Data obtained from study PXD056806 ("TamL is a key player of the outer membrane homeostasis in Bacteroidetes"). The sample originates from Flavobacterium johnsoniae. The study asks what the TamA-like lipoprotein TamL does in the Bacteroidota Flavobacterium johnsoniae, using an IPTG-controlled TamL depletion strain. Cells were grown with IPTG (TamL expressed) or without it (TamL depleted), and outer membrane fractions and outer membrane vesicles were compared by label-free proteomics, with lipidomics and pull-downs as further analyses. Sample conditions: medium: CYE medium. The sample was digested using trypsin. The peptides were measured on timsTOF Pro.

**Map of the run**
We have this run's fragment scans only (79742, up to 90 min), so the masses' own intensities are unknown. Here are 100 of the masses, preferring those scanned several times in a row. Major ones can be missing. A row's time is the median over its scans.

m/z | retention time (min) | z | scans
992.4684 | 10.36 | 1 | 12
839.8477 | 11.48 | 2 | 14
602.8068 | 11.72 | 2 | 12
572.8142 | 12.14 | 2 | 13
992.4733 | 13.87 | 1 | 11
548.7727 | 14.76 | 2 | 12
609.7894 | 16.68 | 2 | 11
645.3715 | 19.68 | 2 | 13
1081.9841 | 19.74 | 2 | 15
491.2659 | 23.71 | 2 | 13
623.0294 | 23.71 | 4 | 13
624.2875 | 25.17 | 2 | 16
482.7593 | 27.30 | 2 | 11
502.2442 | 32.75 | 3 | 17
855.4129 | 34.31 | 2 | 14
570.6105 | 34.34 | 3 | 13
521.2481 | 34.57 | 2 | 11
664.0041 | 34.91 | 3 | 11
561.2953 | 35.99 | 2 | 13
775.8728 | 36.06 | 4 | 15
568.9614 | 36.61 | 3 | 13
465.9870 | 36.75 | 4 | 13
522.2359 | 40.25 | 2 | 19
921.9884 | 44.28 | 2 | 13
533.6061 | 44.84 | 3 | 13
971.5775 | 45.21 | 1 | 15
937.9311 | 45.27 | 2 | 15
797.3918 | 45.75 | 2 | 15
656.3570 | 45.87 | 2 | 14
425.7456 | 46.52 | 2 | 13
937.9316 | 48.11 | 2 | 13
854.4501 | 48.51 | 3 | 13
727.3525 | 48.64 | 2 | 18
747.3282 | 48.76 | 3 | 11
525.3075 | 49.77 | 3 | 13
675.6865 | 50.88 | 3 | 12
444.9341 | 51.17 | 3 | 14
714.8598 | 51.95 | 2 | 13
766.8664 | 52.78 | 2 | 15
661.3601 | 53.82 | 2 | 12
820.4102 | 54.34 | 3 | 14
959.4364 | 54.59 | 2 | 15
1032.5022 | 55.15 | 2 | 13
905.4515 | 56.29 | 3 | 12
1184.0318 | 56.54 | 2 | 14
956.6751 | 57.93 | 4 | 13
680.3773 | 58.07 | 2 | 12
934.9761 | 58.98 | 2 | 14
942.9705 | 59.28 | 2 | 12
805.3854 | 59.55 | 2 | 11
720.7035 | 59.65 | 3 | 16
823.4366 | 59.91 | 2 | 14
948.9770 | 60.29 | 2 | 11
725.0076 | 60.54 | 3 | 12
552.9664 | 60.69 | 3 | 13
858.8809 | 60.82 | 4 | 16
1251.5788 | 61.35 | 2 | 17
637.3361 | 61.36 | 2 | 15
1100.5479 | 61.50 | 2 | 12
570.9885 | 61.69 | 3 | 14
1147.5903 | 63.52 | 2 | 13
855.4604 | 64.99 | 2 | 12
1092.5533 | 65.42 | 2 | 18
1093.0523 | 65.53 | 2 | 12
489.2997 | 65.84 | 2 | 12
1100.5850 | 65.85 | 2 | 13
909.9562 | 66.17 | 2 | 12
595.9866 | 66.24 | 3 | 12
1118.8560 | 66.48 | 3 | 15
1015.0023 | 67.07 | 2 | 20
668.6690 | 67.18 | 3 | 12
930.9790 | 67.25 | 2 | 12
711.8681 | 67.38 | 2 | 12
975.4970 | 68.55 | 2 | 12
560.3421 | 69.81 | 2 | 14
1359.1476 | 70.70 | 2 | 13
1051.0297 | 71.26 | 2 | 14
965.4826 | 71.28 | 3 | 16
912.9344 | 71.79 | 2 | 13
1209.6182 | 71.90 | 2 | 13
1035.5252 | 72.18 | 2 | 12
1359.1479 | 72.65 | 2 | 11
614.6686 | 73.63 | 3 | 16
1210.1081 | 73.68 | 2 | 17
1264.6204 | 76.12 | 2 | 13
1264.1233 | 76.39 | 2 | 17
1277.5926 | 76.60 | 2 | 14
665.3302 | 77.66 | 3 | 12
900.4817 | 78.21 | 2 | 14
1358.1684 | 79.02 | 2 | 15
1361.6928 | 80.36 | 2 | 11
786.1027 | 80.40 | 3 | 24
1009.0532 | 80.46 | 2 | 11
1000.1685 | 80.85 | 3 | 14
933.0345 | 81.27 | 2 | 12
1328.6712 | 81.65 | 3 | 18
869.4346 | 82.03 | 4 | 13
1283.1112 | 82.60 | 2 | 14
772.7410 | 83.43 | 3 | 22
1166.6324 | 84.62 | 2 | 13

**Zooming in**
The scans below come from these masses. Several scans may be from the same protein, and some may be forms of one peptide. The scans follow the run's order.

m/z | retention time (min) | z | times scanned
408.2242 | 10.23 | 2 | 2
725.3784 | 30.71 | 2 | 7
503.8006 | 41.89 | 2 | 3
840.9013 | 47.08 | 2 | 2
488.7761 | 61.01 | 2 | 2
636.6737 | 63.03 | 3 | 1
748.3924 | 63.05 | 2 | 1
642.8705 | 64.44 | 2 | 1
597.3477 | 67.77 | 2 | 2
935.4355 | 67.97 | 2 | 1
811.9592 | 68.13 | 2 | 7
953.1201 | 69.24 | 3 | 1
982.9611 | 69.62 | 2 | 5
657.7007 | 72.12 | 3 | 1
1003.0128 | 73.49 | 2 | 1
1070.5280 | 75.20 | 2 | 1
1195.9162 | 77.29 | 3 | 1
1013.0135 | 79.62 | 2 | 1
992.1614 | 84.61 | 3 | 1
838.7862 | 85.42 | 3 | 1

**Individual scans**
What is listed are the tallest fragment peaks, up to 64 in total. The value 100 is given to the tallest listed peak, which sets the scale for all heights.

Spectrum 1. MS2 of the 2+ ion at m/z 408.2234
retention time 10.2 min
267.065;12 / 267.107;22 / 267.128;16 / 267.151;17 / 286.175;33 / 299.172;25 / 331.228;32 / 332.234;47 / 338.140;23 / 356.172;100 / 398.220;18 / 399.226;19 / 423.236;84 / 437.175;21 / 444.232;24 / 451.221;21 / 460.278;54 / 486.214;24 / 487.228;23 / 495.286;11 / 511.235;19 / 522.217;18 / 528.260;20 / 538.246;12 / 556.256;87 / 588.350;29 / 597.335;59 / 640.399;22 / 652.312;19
Plausible peptides:
1) FAHEAIK, 98%
Assigned peaks:
267.107  internal HE
299.172  y_5²⁺
356.172  b_3
460.278  y_4
528.260  a_5
538.246  b_5-H2O
556.256  b_5
597.335  y_5

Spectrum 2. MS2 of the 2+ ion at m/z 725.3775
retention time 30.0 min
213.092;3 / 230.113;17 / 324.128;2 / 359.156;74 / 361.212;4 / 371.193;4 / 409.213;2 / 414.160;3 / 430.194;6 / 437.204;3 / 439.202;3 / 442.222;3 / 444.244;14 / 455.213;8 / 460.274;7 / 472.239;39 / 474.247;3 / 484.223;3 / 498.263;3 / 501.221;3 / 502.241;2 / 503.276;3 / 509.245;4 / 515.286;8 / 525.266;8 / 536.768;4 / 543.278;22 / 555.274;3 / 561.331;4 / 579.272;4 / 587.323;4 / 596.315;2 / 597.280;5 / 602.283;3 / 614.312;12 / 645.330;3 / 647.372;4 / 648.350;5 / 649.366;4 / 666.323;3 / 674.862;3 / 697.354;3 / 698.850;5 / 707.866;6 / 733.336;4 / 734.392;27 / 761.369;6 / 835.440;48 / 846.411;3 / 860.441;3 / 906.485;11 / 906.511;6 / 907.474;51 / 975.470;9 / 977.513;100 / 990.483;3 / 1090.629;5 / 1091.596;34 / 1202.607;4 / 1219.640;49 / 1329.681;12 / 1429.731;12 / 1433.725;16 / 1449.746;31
Plausible peptides: no reliable match
Seems to contain ions of: TQEIAATSSTVNVK/2 at m/z 724.88, with b_2 230.113, b_3 359.156, b_4 472.239, b_5 543.278, b_6 614.312, y_6 647.372, y_9 906.485

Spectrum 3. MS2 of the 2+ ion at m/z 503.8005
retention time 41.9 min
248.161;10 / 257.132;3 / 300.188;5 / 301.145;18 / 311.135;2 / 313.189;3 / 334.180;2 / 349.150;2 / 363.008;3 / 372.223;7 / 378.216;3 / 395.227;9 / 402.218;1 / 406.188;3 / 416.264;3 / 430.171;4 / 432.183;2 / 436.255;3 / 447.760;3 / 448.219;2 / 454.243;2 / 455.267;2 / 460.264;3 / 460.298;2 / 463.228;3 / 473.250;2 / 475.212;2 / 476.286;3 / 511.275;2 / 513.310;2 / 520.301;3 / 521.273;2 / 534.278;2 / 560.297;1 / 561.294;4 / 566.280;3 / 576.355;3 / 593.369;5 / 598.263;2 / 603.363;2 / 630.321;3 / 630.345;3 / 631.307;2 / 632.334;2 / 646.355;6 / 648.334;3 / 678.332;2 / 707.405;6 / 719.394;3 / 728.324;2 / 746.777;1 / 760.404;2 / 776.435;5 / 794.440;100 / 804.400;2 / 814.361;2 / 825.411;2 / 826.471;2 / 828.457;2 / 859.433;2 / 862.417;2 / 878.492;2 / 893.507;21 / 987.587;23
Plausible peptides:
1) IVSNVVFTK, 99%
Assigned peaks:
248.161  y_2
300.188  b_3
313.189  internal NVV
395.227  y_3
476.286  y_4-H2O
513.310  b_5
593.369  y_5
707.405  y_6
776.435  y_7-H2O
794.440  y_7
893.507  y_8

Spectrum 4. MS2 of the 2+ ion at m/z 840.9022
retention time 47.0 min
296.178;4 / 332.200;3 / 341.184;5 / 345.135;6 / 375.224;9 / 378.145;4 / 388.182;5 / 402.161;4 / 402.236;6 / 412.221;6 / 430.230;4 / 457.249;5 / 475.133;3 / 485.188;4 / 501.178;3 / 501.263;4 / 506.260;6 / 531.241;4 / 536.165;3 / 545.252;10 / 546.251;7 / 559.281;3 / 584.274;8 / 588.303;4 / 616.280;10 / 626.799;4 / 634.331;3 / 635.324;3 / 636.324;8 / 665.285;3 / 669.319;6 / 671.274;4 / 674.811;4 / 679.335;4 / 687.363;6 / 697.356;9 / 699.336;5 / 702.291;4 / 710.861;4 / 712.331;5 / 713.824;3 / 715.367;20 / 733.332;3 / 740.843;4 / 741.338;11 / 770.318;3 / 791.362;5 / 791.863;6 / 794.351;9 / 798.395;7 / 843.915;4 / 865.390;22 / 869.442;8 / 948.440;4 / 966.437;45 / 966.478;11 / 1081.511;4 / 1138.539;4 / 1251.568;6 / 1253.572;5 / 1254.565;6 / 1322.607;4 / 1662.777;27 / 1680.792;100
Plausible peptides:
1) VTGTADGITAC(+57.02)QMDIK, 99%
Assigned peaks:
341.184  b_4-H2O
375.224  y_3
402.236  a_5
412.221  b_5-H2O
430.230  b_5
506.260  y_4
545.252  b_6
546.251  b_6 13C
584.274  b_7-H2O
634.331  y_5
687.363  a_8
697.356  b_8-H2O
712.331  y_13²⁺
715.367  b_8
740.843  y_14²⁺
791.362  y_15²⁺
791.863  y_15²⁺ 13C
794.351  y_6
798.395  b_9-H2O
865.390  y_7
869.442  b_10-H2O
948.440  y_8-H2O
966.437  y_8
1251.568  y_11
1322.607  y_12
1680.792  parent

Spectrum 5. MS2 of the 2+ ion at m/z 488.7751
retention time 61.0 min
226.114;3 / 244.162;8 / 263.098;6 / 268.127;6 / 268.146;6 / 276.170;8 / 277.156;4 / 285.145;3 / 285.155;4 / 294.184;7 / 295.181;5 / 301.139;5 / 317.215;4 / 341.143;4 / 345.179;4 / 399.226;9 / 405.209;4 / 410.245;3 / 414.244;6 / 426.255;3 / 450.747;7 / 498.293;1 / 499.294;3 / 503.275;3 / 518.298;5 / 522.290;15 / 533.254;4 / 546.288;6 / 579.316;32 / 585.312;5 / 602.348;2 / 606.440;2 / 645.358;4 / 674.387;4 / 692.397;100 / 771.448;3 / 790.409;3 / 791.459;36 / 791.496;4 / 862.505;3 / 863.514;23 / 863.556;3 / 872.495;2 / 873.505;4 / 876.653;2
Plausible peptides:
1) NAVIGLDFK, 99%
Assigned peaks:
268.127  b_3-NH3
276.170  y_2-H2O
277.156  y_2-NH3
285.155  b_3
294.184  y_2
399.226  internal IGLD
522.290  y_4
579.316  y_5
674.387  y_6-H2O
692.397  y_6
791.459  y_7
862.505  y_8

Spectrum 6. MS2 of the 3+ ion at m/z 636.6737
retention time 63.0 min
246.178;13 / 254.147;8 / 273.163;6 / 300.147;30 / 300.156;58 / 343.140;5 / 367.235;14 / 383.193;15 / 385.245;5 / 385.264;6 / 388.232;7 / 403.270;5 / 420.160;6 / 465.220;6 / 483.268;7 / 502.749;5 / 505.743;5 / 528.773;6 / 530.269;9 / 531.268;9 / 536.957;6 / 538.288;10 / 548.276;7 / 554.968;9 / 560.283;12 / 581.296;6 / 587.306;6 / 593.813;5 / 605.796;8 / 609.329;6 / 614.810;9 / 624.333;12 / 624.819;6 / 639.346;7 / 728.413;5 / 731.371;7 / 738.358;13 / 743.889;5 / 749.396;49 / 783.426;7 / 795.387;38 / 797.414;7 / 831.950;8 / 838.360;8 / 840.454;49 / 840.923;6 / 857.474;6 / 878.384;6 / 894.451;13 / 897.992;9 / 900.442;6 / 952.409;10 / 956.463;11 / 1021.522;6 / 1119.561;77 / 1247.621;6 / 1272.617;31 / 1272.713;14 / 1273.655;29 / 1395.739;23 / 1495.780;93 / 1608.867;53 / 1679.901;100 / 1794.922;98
Plausible peptides:
1) IDALTFKPQVGEAYEVK, 99%
Assigned peaks:
246.178  y_2
300.156  b_3
502.749  y_9-H2O²⁺
536.957  y_14³⁺
538.288  y_4
560.283  y_10²⁺
609.329  y_5
624.333  y_11²⁺
738.358  y_6
795.387  y_7
831.950  y_15-NH3²⁺
840.454  y_15²⁺
894.451  y_8
1119.561  y_10
1495.780  y_13
1608.867  y_14
1679.901  y_15
1794.922  y_16

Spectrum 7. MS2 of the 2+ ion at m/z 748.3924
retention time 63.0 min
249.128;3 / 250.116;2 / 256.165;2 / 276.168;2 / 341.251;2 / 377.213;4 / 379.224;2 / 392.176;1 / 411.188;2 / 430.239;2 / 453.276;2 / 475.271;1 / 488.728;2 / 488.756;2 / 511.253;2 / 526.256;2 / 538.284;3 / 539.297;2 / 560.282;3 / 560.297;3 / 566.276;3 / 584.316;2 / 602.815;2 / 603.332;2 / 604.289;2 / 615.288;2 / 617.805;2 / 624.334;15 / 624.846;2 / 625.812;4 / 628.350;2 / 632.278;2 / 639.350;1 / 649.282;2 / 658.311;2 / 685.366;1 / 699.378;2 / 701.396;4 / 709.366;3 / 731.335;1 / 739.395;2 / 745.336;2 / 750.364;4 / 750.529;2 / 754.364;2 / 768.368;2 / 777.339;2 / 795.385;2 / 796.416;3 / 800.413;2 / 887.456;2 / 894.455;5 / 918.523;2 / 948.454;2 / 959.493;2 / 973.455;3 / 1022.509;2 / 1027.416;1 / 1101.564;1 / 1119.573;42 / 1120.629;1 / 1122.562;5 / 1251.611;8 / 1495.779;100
Relative to scan 6, the neutral mass is about 412.23 Da lighter. Recurring here: that scan's y_4, y_7, y_8, y_10, y_10²⁺ and y_11²⁺.
Plausible peptides:
1) TFKPQVGEAYEVK, 99%
Assigned peaks:
249.128  b_2
377.213  b_3
511.253  internal PQVGE
538.284  y_4
560.282  y_10²⁺
584.316  b_5-H2O
624.334  y_11²⁺
625.812  b_11²⁺
701.396  b_6
739.395  parent-H2O²⁺
795.385  y_7
887.456  b_8
894.455  y_8
1022.509  y_9
1101.564  y_10-H2O
1119.573  y_10
1495.779  parent

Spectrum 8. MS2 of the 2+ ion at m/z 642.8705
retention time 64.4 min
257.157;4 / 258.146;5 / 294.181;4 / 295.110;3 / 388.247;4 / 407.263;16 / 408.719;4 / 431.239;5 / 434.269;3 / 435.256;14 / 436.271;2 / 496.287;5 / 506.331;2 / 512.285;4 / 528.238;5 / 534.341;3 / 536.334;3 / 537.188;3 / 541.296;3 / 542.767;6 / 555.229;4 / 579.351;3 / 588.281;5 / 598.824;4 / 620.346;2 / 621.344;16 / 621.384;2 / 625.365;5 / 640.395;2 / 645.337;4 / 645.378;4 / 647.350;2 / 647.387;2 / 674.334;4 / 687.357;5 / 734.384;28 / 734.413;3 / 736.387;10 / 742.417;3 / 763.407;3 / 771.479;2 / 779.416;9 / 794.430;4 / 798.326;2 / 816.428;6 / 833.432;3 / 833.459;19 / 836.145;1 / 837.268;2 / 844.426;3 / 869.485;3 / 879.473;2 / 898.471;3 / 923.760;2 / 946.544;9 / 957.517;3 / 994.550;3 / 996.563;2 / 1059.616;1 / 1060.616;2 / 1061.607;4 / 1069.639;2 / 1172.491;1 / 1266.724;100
Plausible peptides:
1) QPLLVNMTLQK, 99%
Assigned peaks:
258.146  y_2-NH3
408.719  y_7-NH3²⁺
620.346  y_5
647.387  b_6-H2O
734.384  y_6
779.416  b_7-NH3
816.428  y_7-NH3
833.459  y_7
879.473  b_8-H2O
946.544  y_8

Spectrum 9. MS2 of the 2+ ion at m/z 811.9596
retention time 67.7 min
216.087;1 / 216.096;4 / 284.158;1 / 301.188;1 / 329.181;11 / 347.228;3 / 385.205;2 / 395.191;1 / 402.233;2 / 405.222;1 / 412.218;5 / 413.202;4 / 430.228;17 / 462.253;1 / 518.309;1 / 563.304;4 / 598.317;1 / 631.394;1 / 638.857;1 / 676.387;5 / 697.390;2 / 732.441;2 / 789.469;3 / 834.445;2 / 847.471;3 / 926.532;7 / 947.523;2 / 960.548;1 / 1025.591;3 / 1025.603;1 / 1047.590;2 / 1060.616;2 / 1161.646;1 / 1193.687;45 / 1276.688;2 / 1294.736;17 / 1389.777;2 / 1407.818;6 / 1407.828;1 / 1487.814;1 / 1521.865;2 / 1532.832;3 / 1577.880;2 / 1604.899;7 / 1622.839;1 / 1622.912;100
Plausible peptides:
1) TNITPAVHIITDLSK, 99%
Assigned peaks:
216.096  b_2
301.188  a_3
329.181  b_3
347.228  y_3
402.233  a_4
405.222  internal PAVH
412.218  b_4-H2O
413.202  b_4-NH3
430.228  b_4
462.253  y_4
518.309  internal PAVHI
563.304  y_5
598.317  b_6
631.394  internal PAVHII
638.857  b_12²⁺
676.387  y_6
697.390  b_7
789.469  y_7
834.445  b_8
926.532  y_8
947.523  b_9
1025.603  y_9
1060.616  b_10
1161.646  b_11
1193.687  y_11
1276.688  b_12
1294.736  y_12
1389.777  b_13
1407.818  y_13
1521.865  y_14
1622.912  parent

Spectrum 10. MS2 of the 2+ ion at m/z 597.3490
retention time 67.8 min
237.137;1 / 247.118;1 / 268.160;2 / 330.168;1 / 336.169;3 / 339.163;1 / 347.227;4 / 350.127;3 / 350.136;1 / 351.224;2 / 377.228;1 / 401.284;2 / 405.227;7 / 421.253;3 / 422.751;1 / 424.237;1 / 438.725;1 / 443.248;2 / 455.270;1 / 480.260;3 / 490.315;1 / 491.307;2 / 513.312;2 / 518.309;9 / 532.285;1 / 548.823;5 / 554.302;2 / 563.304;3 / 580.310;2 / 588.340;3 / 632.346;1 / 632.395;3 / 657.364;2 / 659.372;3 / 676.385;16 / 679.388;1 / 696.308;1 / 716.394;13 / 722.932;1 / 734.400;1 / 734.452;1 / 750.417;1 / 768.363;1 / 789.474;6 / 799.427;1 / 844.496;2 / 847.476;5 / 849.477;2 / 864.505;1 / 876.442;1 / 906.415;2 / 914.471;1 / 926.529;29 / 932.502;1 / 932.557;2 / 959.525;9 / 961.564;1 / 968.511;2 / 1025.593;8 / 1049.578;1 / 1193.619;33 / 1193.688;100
Relative to scan 9, this peptide measures about 429.22 Da lighter. The peaks in common include that scan's y_3, y_5, y_6, y_7, y_8 and y_9. Moved by the same mass, divided by the ion's charge: scan 9's b_8 to 405.227 (b_4 here), b_9 to 518.309 (b_5 here), b_12 to 847.476 (b_8 here), b_12²⁺ to 424.237 (b_8²⁺ here).
Plausible peptides:
1) PAVHIITDLSK, 99%
Assigned peaks:
330.168  internal ITD
347.227  y_3
377.228  a_4
405.227  b_4
421.253  internal AVHI
424.237  b_8²⁺
443.248  internal IITD
490.315  a_5
513.312  y_9²⁺
518.309  b_5
548.823  y_10²⁺
563.304  y_5
588.340  parent-H2O²⁺
659.372  y_6-NH3
676.385  y_6
789.474  y_7
847.476  b_8
926.529  y_8
1025.593  y_9
1193.688  parent

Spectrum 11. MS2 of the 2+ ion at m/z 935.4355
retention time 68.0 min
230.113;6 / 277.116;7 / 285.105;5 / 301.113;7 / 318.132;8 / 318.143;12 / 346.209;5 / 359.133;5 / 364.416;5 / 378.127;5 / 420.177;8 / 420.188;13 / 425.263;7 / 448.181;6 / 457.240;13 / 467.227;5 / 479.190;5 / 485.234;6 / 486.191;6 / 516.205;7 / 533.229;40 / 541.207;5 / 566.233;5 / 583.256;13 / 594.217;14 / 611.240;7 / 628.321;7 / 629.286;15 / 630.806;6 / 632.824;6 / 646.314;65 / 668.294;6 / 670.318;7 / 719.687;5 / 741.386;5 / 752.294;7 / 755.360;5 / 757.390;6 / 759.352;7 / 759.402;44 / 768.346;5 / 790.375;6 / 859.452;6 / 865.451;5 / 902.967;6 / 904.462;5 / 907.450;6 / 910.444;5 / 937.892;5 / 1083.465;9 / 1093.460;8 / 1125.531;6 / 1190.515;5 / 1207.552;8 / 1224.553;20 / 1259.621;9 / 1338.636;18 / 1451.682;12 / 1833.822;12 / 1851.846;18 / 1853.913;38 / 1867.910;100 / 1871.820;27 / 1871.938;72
Plausible peptides:
1) FDNAYGTNDLILNTQGN, 90%
Assigned peaks:
301.113  y_3-NH3
318.143  y_3
359.133  b_3-H2O
420.188  a_4
448.181  b_4
457.240  internal LNTQ
516.205  y_5-NH3
533.229  y_5
594.217  b_5-NH3
611.240  b_5
629.286  y_6-NH3
646.314  y_6
741.386  y_7-H2O
752.294  b_7-NH3
759.402  y_7
1093.460  b_10-H2O
1224.553  b_11
1259.621  y_12
1451.682  b_13

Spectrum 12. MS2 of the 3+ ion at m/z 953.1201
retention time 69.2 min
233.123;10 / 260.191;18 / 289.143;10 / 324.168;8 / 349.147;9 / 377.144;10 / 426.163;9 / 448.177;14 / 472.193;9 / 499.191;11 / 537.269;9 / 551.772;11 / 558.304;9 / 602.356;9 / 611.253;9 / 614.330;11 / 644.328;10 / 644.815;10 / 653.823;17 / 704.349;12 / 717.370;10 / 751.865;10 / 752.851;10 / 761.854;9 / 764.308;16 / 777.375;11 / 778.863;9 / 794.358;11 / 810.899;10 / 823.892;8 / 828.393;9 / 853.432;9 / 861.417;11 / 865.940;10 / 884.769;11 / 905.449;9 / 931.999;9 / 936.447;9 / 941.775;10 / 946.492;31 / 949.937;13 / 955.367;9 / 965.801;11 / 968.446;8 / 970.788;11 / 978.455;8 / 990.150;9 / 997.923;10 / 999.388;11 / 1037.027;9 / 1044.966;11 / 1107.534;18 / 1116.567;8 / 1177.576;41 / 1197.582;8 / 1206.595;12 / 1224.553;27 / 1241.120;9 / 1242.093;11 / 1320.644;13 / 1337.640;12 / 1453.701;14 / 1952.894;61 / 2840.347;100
Compared with scan 11, this peptide measures about 987.48 Da heavier. Shared peaks include that scan's b_4, b_5 and b_11.
Plausible peptides:
1) FDNAYGTNDLILNTQGNTTSN(+0.98)NEVLK, 80%
2) FDNAYGTNDLILNTQGNTTSNN(+0.98)EVLK, 5%
The fragments leave the site open.
Assigned peaks under the best match:
349.147  a_3
377.144  b_3
448.177  b_4
551.772  y_10-H2O²⁺
602.356  y_5
611.253  b_5
644.815  y_12-NH3²⁺
717.370  y_6
751.865  y_14-H2O²⁺
905.449  y_8
1177.576  y_11
1224.553  b_11
1241.120  y_23²⁺
1337.640  b_12
1952.894  b_18

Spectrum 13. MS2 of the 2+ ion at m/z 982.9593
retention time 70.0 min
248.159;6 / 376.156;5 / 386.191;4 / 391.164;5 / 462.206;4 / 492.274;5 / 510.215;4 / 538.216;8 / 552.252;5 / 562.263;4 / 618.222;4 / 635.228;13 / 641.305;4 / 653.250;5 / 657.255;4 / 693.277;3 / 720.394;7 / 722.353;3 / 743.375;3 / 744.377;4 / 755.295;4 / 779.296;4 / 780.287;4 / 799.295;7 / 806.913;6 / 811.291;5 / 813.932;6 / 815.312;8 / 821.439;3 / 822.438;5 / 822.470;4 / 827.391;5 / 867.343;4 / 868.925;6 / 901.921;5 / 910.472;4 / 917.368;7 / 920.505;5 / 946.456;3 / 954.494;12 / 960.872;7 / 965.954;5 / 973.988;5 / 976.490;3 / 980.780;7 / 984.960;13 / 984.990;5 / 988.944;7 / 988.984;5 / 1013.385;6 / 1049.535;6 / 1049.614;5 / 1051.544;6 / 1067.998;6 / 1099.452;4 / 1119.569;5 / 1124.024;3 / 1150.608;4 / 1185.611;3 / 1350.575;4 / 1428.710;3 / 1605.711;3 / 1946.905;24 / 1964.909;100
Plausible peptides:
1) TGTDYNYTEVTIDFPTK, 90%
Assigned peaks:
248.159  y_2
492.274  y_4
510.215  a_5
538.216  b_5
635.228  b_6-NH3
720.394  y_6
815.312  b_7
821.439  y_7
920.505  y_8
1049.535  y_9
1150.608  y_10
1964.909  parent

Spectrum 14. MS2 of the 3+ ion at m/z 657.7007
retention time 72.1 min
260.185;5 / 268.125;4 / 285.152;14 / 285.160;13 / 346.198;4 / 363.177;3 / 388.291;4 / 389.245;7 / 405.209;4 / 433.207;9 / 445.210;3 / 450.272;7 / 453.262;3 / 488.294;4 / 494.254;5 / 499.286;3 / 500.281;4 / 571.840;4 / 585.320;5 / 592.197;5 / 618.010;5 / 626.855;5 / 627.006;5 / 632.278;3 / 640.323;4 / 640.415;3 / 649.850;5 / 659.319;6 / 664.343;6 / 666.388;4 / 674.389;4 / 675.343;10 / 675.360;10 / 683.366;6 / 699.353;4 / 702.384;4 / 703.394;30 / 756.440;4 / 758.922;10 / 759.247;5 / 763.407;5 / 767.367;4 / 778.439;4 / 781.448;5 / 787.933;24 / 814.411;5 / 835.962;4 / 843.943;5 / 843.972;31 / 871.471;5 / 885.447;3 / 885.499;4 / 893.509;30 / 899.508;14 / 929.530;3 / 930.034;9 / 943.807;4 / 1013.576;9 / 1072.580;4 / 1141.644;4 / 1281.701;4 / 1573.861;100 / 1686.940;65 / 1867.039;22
Against scan 5, this peptide measures about 994.54 Da heavier. Recurring here: scan 5's b_3. Moved by the same mass: that scan's y_5 to 1573.861 (y_14 here), y_6 to 1686.940 (y_15 here).
Plausible peptides:
1) NAVIGLDFKNPVNTVEIK, 99%
Assigned peaks:
268.125  b_3-NH3
285.152  b_3
389.245  y_3
433.207  internal GLDF
450.272  y_8²⁺
585.320  b_11²⁺
683.366  b_7
702.384  y_12²⁺
703.394  y_6
758.922  y_13²⁺
778.439  y_14-H2O²⁺
843.972  y_15²⁺
893.509  y_16²⁺
899.508  y_8
1013.576  y_9
1072.580  b_10
1141.644  y_10
1573.861  y_14
1686.940  y_15

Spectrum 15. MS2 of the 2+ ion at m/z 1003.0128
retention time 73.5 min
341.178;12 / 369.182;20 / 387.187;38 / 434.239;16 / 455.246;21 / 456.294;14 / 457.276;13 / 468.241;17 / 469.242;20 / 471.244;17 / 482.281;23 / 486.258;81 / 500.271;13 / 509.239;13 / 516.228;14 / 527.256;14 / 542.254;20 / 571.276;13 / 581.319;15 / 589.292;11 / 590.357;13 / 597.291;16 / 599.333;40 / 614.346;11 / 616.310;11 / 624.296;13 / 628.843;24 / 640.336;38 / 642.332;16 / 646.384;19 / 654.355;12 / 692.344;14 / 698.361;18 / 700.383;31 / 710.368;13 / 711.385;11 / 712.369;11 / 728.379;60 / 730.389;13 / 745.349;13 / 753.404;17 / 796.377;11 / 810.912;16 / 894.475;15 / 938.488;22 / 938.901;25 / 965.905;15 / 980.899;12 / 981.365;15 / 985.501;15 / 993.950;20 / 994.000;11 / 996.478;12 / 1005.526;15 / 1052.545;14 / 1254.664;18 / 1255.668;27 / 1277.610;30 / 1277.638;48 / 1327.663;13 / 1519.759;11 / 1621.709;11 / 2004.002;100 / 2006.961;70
Plausible peptides:
1) DGTIVLEPENYQLDSLAK, 90%
Assigned peaks:
369.182  b_4-H2O
387.187  b_4
468.241  b_5-H2O
486.258  b_5
581.319  b_6-H2O
599.333  b_6
646.384  y_6
700.383  a_7
710.368  b_7-H2O
728.379  b_7
745.349  internal PENYQL
994.000  parent-H2O²⁺
1277.638  y_11
1519.759  y_13

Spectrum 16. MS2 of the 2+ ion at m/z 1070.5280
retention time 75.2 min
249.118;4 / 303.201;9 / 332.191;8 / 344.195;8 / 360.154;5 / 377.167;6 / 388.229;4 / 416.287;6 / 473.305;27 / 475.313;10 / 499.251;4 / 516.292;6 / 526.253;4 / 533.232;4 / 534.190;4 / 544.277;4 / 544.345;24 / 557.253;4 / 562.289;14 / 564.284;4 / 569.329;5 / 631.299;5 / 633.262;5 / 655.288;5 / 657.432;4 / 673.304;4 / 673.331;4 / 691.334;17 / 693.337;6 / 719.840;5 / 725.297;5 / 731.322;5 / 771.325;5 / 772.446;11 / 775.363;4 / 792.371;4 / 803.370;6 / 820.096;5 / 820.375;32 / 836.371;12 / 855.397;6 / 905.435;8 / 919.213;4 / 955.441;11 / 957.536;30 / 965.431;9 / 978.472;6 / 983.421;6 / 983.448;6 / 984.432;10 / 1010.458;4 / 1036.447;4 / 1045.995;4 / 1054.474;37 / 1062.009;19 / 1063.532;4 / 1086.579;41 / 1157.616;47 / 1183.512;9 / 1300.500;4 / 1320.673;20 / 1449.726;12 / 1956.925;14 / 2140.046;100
Plausible peptides:
1) ALFTEEEYAENADLAGLVGK, 99%
Assigned peaks:
303.201  y_3
332.191  b_3
416.287  y_4
473.305  y_5
544.277  b_5-H2O
544.345  y_6
562.289  b_5
657.432  y_7
673.331  b_6-H2O
691.334  b_6
772.446  y_8
820.375  b_7
955.441  a_8
957.536  y_10
965.431  b_8-H2O
978.472  y_18²⁺
983.448  b_8
1036.447  b_9-H2O
1054.474  b_9
1062.009  parent-NH3²⁺
1086.579  y_11
1157.616  y_12
1183.512  b_10
1320.673  y_13
1449.726  y_14
2140.046  parent

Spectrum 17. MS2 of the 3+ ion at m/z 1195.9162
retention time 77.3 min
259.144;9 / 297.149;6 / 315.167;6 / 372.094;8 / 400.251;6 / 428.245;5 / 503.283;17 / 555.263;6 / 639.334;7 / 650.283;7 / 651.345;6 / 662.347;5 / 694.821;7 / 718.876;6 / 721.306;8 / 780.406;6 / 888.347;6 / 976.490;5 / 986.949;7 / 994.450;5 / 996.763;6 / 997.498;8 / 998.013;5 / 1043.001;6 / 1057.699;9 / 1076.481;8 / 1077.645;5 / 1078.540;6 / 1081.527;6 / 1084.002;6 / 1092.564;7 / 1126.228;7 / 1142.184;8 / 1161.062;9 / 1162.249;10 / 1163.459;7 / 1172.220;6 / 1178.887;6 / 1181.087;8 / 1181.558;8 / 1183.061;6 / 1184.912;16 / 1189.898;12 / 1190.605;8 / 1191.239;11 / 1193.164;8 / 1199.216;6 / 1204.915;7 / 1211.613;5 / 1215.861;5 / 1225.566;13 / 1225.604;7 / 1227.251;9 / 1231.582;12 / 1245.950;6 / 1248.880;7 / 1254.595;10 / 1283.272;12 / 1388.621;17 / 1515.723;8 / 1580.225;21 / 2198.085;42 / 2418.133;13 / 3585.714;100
Plausible peptides:
1) LSGAVPETNPLTNAAFNNC(+57.02)IIYGSSTNEFNLEK, 60%
Assigned peaks:
315.167  internal SGAV
400.251  a_5
428.245  b_5
503.283  y_4
694.821  y_12²⁺
976.490  y_8-H2O
1081.527  y_9
1189.898  parent-H2O³⁺
1225.566  y_11
1388.621  y_12
2198.085  b_21
2418.133  b_23
3585.714  parent

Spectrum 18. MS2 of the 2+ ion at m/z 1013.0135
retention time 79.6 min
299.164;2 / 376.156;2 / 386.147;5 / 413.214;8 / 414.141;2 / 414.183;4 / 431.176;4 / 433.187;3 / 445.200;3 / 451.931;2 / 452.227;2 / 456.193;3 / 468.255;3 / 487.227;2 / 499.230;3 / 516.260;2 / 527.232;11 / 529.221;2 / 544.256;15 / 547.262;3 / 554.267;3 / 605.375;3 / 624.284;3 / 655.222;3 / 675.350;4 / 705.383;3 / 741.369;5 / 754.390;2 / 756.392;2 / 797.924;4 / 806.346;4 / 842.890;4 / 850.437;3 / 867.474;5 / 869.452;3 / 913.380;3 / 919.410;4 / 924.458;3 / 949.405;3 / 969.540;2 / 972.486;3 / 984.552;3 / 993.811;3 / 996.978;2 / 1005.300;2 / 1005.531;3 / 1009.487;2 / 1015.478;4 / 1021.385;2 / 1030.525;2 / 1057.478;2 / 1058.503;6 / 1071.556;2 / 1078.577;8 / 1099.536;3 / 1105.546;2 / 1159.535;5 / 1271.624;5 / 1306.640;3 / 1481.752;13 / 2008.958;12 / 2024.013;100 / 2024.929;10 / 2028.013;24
Plausible peptides:
1) MGGANLPLITQNFNTMFR, 85%
Assigned peaks:
414.141  b_5-NH3
431.176  b_5
516.260  a_6
527.232  b_6-NH3
544.256  b_6
554.267  y_4
624.284  b_7-NH3
741.369  y_12²⁺
754.390  b_8
797.924  y_13²⁺
850.437  b_9-NH3
867.474  b_9
1057.478  y_8
1078.577  b_11-H2O
1271.624  y_10
1481.752  y_12

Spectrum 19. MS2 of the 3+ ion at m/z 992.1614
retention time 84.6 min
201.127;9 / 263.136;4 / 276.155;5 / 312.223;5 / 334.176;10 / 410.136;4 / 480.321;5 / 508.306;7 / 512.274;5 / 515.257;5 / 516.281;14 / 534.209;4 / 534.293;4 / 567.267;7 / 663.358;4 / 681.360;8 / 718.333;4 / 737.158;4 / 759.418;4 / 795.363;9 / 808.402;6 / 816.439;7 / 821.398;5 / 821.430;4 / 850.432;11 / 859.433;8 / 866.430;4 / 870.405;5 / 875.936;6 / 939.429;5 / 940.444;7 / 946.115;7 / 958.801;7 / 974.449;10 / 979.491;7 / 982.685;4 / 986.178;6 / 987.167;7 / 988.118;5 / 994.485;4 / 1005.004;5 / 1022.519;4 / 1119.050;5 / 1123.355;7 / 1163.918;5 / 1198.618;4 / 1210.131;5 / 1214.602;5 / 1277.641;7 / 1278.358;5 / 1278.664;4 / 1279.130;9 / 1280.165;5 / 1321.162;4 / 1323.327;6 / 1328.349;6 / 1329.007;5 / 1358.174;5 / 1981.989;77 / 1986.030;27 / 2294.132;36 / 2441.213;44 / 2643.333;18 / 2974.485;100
Plausible peptides:
1) YVASLFGEVNEVATHLLLPYEDETHK, 90%
Assigned peaks:
263.136  b_2
334.176  b_3
516.281  b_5-H2O
534.293  b_5
681.360  b_6
1005.004  y_17²⁺
1119.050  y_19²⁺
1277.641  y_22²⁺
1321.162  y_23²⁺
2294.132  y_20
2441.213  y_21
2974.485  parent

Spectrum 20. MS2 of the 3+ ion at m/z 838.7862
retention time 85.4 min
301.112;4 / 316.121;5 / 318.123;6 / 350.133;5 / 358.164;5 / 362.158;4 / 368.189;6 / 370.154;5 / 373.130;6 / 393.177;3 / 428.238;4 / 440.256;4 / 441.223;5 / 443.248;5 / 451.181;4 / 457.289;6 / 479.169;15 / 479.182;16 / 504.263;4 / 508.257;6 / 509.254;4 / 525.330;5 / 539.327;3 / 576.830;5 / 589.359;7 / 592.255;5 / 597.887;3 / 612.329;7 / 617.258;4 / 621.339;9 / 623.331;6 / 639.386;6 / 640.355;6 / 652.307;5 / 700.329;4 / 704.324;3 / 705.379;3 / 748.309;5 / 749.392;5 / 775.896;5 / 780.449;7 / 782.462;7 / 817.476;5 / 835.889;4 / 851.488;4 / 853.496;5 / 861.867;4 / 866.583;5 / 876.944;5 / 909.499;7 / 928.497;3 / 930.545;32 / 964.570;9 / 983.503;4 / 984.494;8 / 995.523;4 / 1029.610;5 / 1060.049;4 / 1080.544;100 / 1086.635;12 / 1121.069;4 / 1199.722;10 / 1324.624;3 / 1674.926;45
Plausible peptides:
1) VLALEPEVILLDEPFSQIDAFR, 90%
Assigned peaks:
358.164  internal LDE
508.257  y_4
621.339  y_5
749.392  y_6
775.896  y_13²⁺
851.488  b_8
964.570  b_9
983.503  y_8
1080.544  y_9
1324.624  y_11

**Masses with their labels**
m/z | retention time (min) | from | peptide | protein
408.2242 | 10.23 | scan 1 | FAHEAIK | pnp
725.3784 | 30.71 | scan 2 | unlabelled | -
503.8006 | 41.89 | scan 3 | IVSNVVFTK | Hypothetical lipoprotein (A5F9W8)
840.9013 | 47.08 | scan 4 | VTGTADGITAC(+57.02)QMDIK | pnp
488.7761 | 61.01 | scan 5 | NAVIGLDFK | Hypothetical lipoprotein (A5FAP7)
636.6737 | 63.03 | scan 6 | IDALTFKPQVGEAYEVK | pnp
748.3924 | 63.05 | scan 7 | TFKPQVGEAYEVK | pnp
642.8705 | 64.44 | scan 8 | QPLLVNMTLQK | Zoocin A peptidase family M23 (A5FNQ4)
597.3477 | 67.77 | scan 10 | PAVHIITDLSK | Hypothetical lipoprotein (A5F9W8)
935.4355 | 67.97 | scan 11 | FDNAYGTNDLILNTQGN | Hypothetical lipoprotein (A5F9W8)
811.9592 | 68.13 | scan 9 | TNITPAVHIITDLSK | Hypothetical lipoprotein (A5F9W8)
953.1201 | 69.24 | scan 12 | FDNAYGTNDLILNTQGNTTSN(+0.98)NEVLK (site uncertain) | Hypothetical lipoprotein (A5F9W8)
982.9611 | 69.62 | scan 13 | TGTDYNYTEVTIDFPTK | Hypothetical lipoprotein (A5F9W8)
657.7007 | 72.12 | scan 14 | NAVIGLDFKNPVNTVEIK | Hypothetical lipoprotein (A5FAP7)
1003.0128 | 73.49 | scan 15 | DGTIVLEPENYQLDSLAK | hisB
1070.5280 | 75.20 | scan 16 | ALFTEEEYAENADLAGLVGK | pnp
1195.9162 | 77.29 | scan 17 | LSGAVPETNPLTNAAFNNC(+57.02)IIYGSSTNEFNLEK (uncertain) | Hypothetical lipoprotein (A5FAP7), if the peptide is right
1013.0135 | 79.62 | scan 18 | MGGANLPLITQNFNTMFR | Hypothetical lipoprotein (A5F9W8)
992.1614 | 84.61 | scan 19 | YVASLFGEVNEVATHLLLPYEDETHK | ABC-type Fe3+/spermidine/putrescine transport systems, ATPase components (A0A1M7DJL4)
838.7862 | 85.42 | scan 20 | VLALEPEVILLDEPFSQIDAFR | ABC-type Fe3+/spermidine/putrescine transport systems, ATPase components (A0A1M7DJL4)

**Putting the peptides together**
- Scans 1, 4, 6, 7 and 16: 5 peptides of Polyribonucleotide nucleotidyltransferase (pnp, A5FJZ1). These scans cover residues 209-215, 283-302, 500-515 and 620-636 of its 714 residues.
- Scans 3, 9, 10, 11, 12, 13 and 18: 7 peptides of Hypothetical lipoprotein (Fjoh_5006, A5F9W8). These scans cover residues 39-64, 71-79, 184-200, 205-219 and 242-259 of its 266 residues.
- Scans 5 and 14: 2 peptides of Hypothetical lipoprotein (Fjoh_4720, A5FAP7). These scans cover residues 290-307 of its 503 residues. Scan 17 may belong here too.
- Scans 19 and 20: 2 peptides of ABC-type Fe3+/spermidine/putrescine transport systems, ATPase components (SAMN05444388_103240, A0A1M7DJL4). These scans cover residues 147-168 and 229-254 of its 316 residues.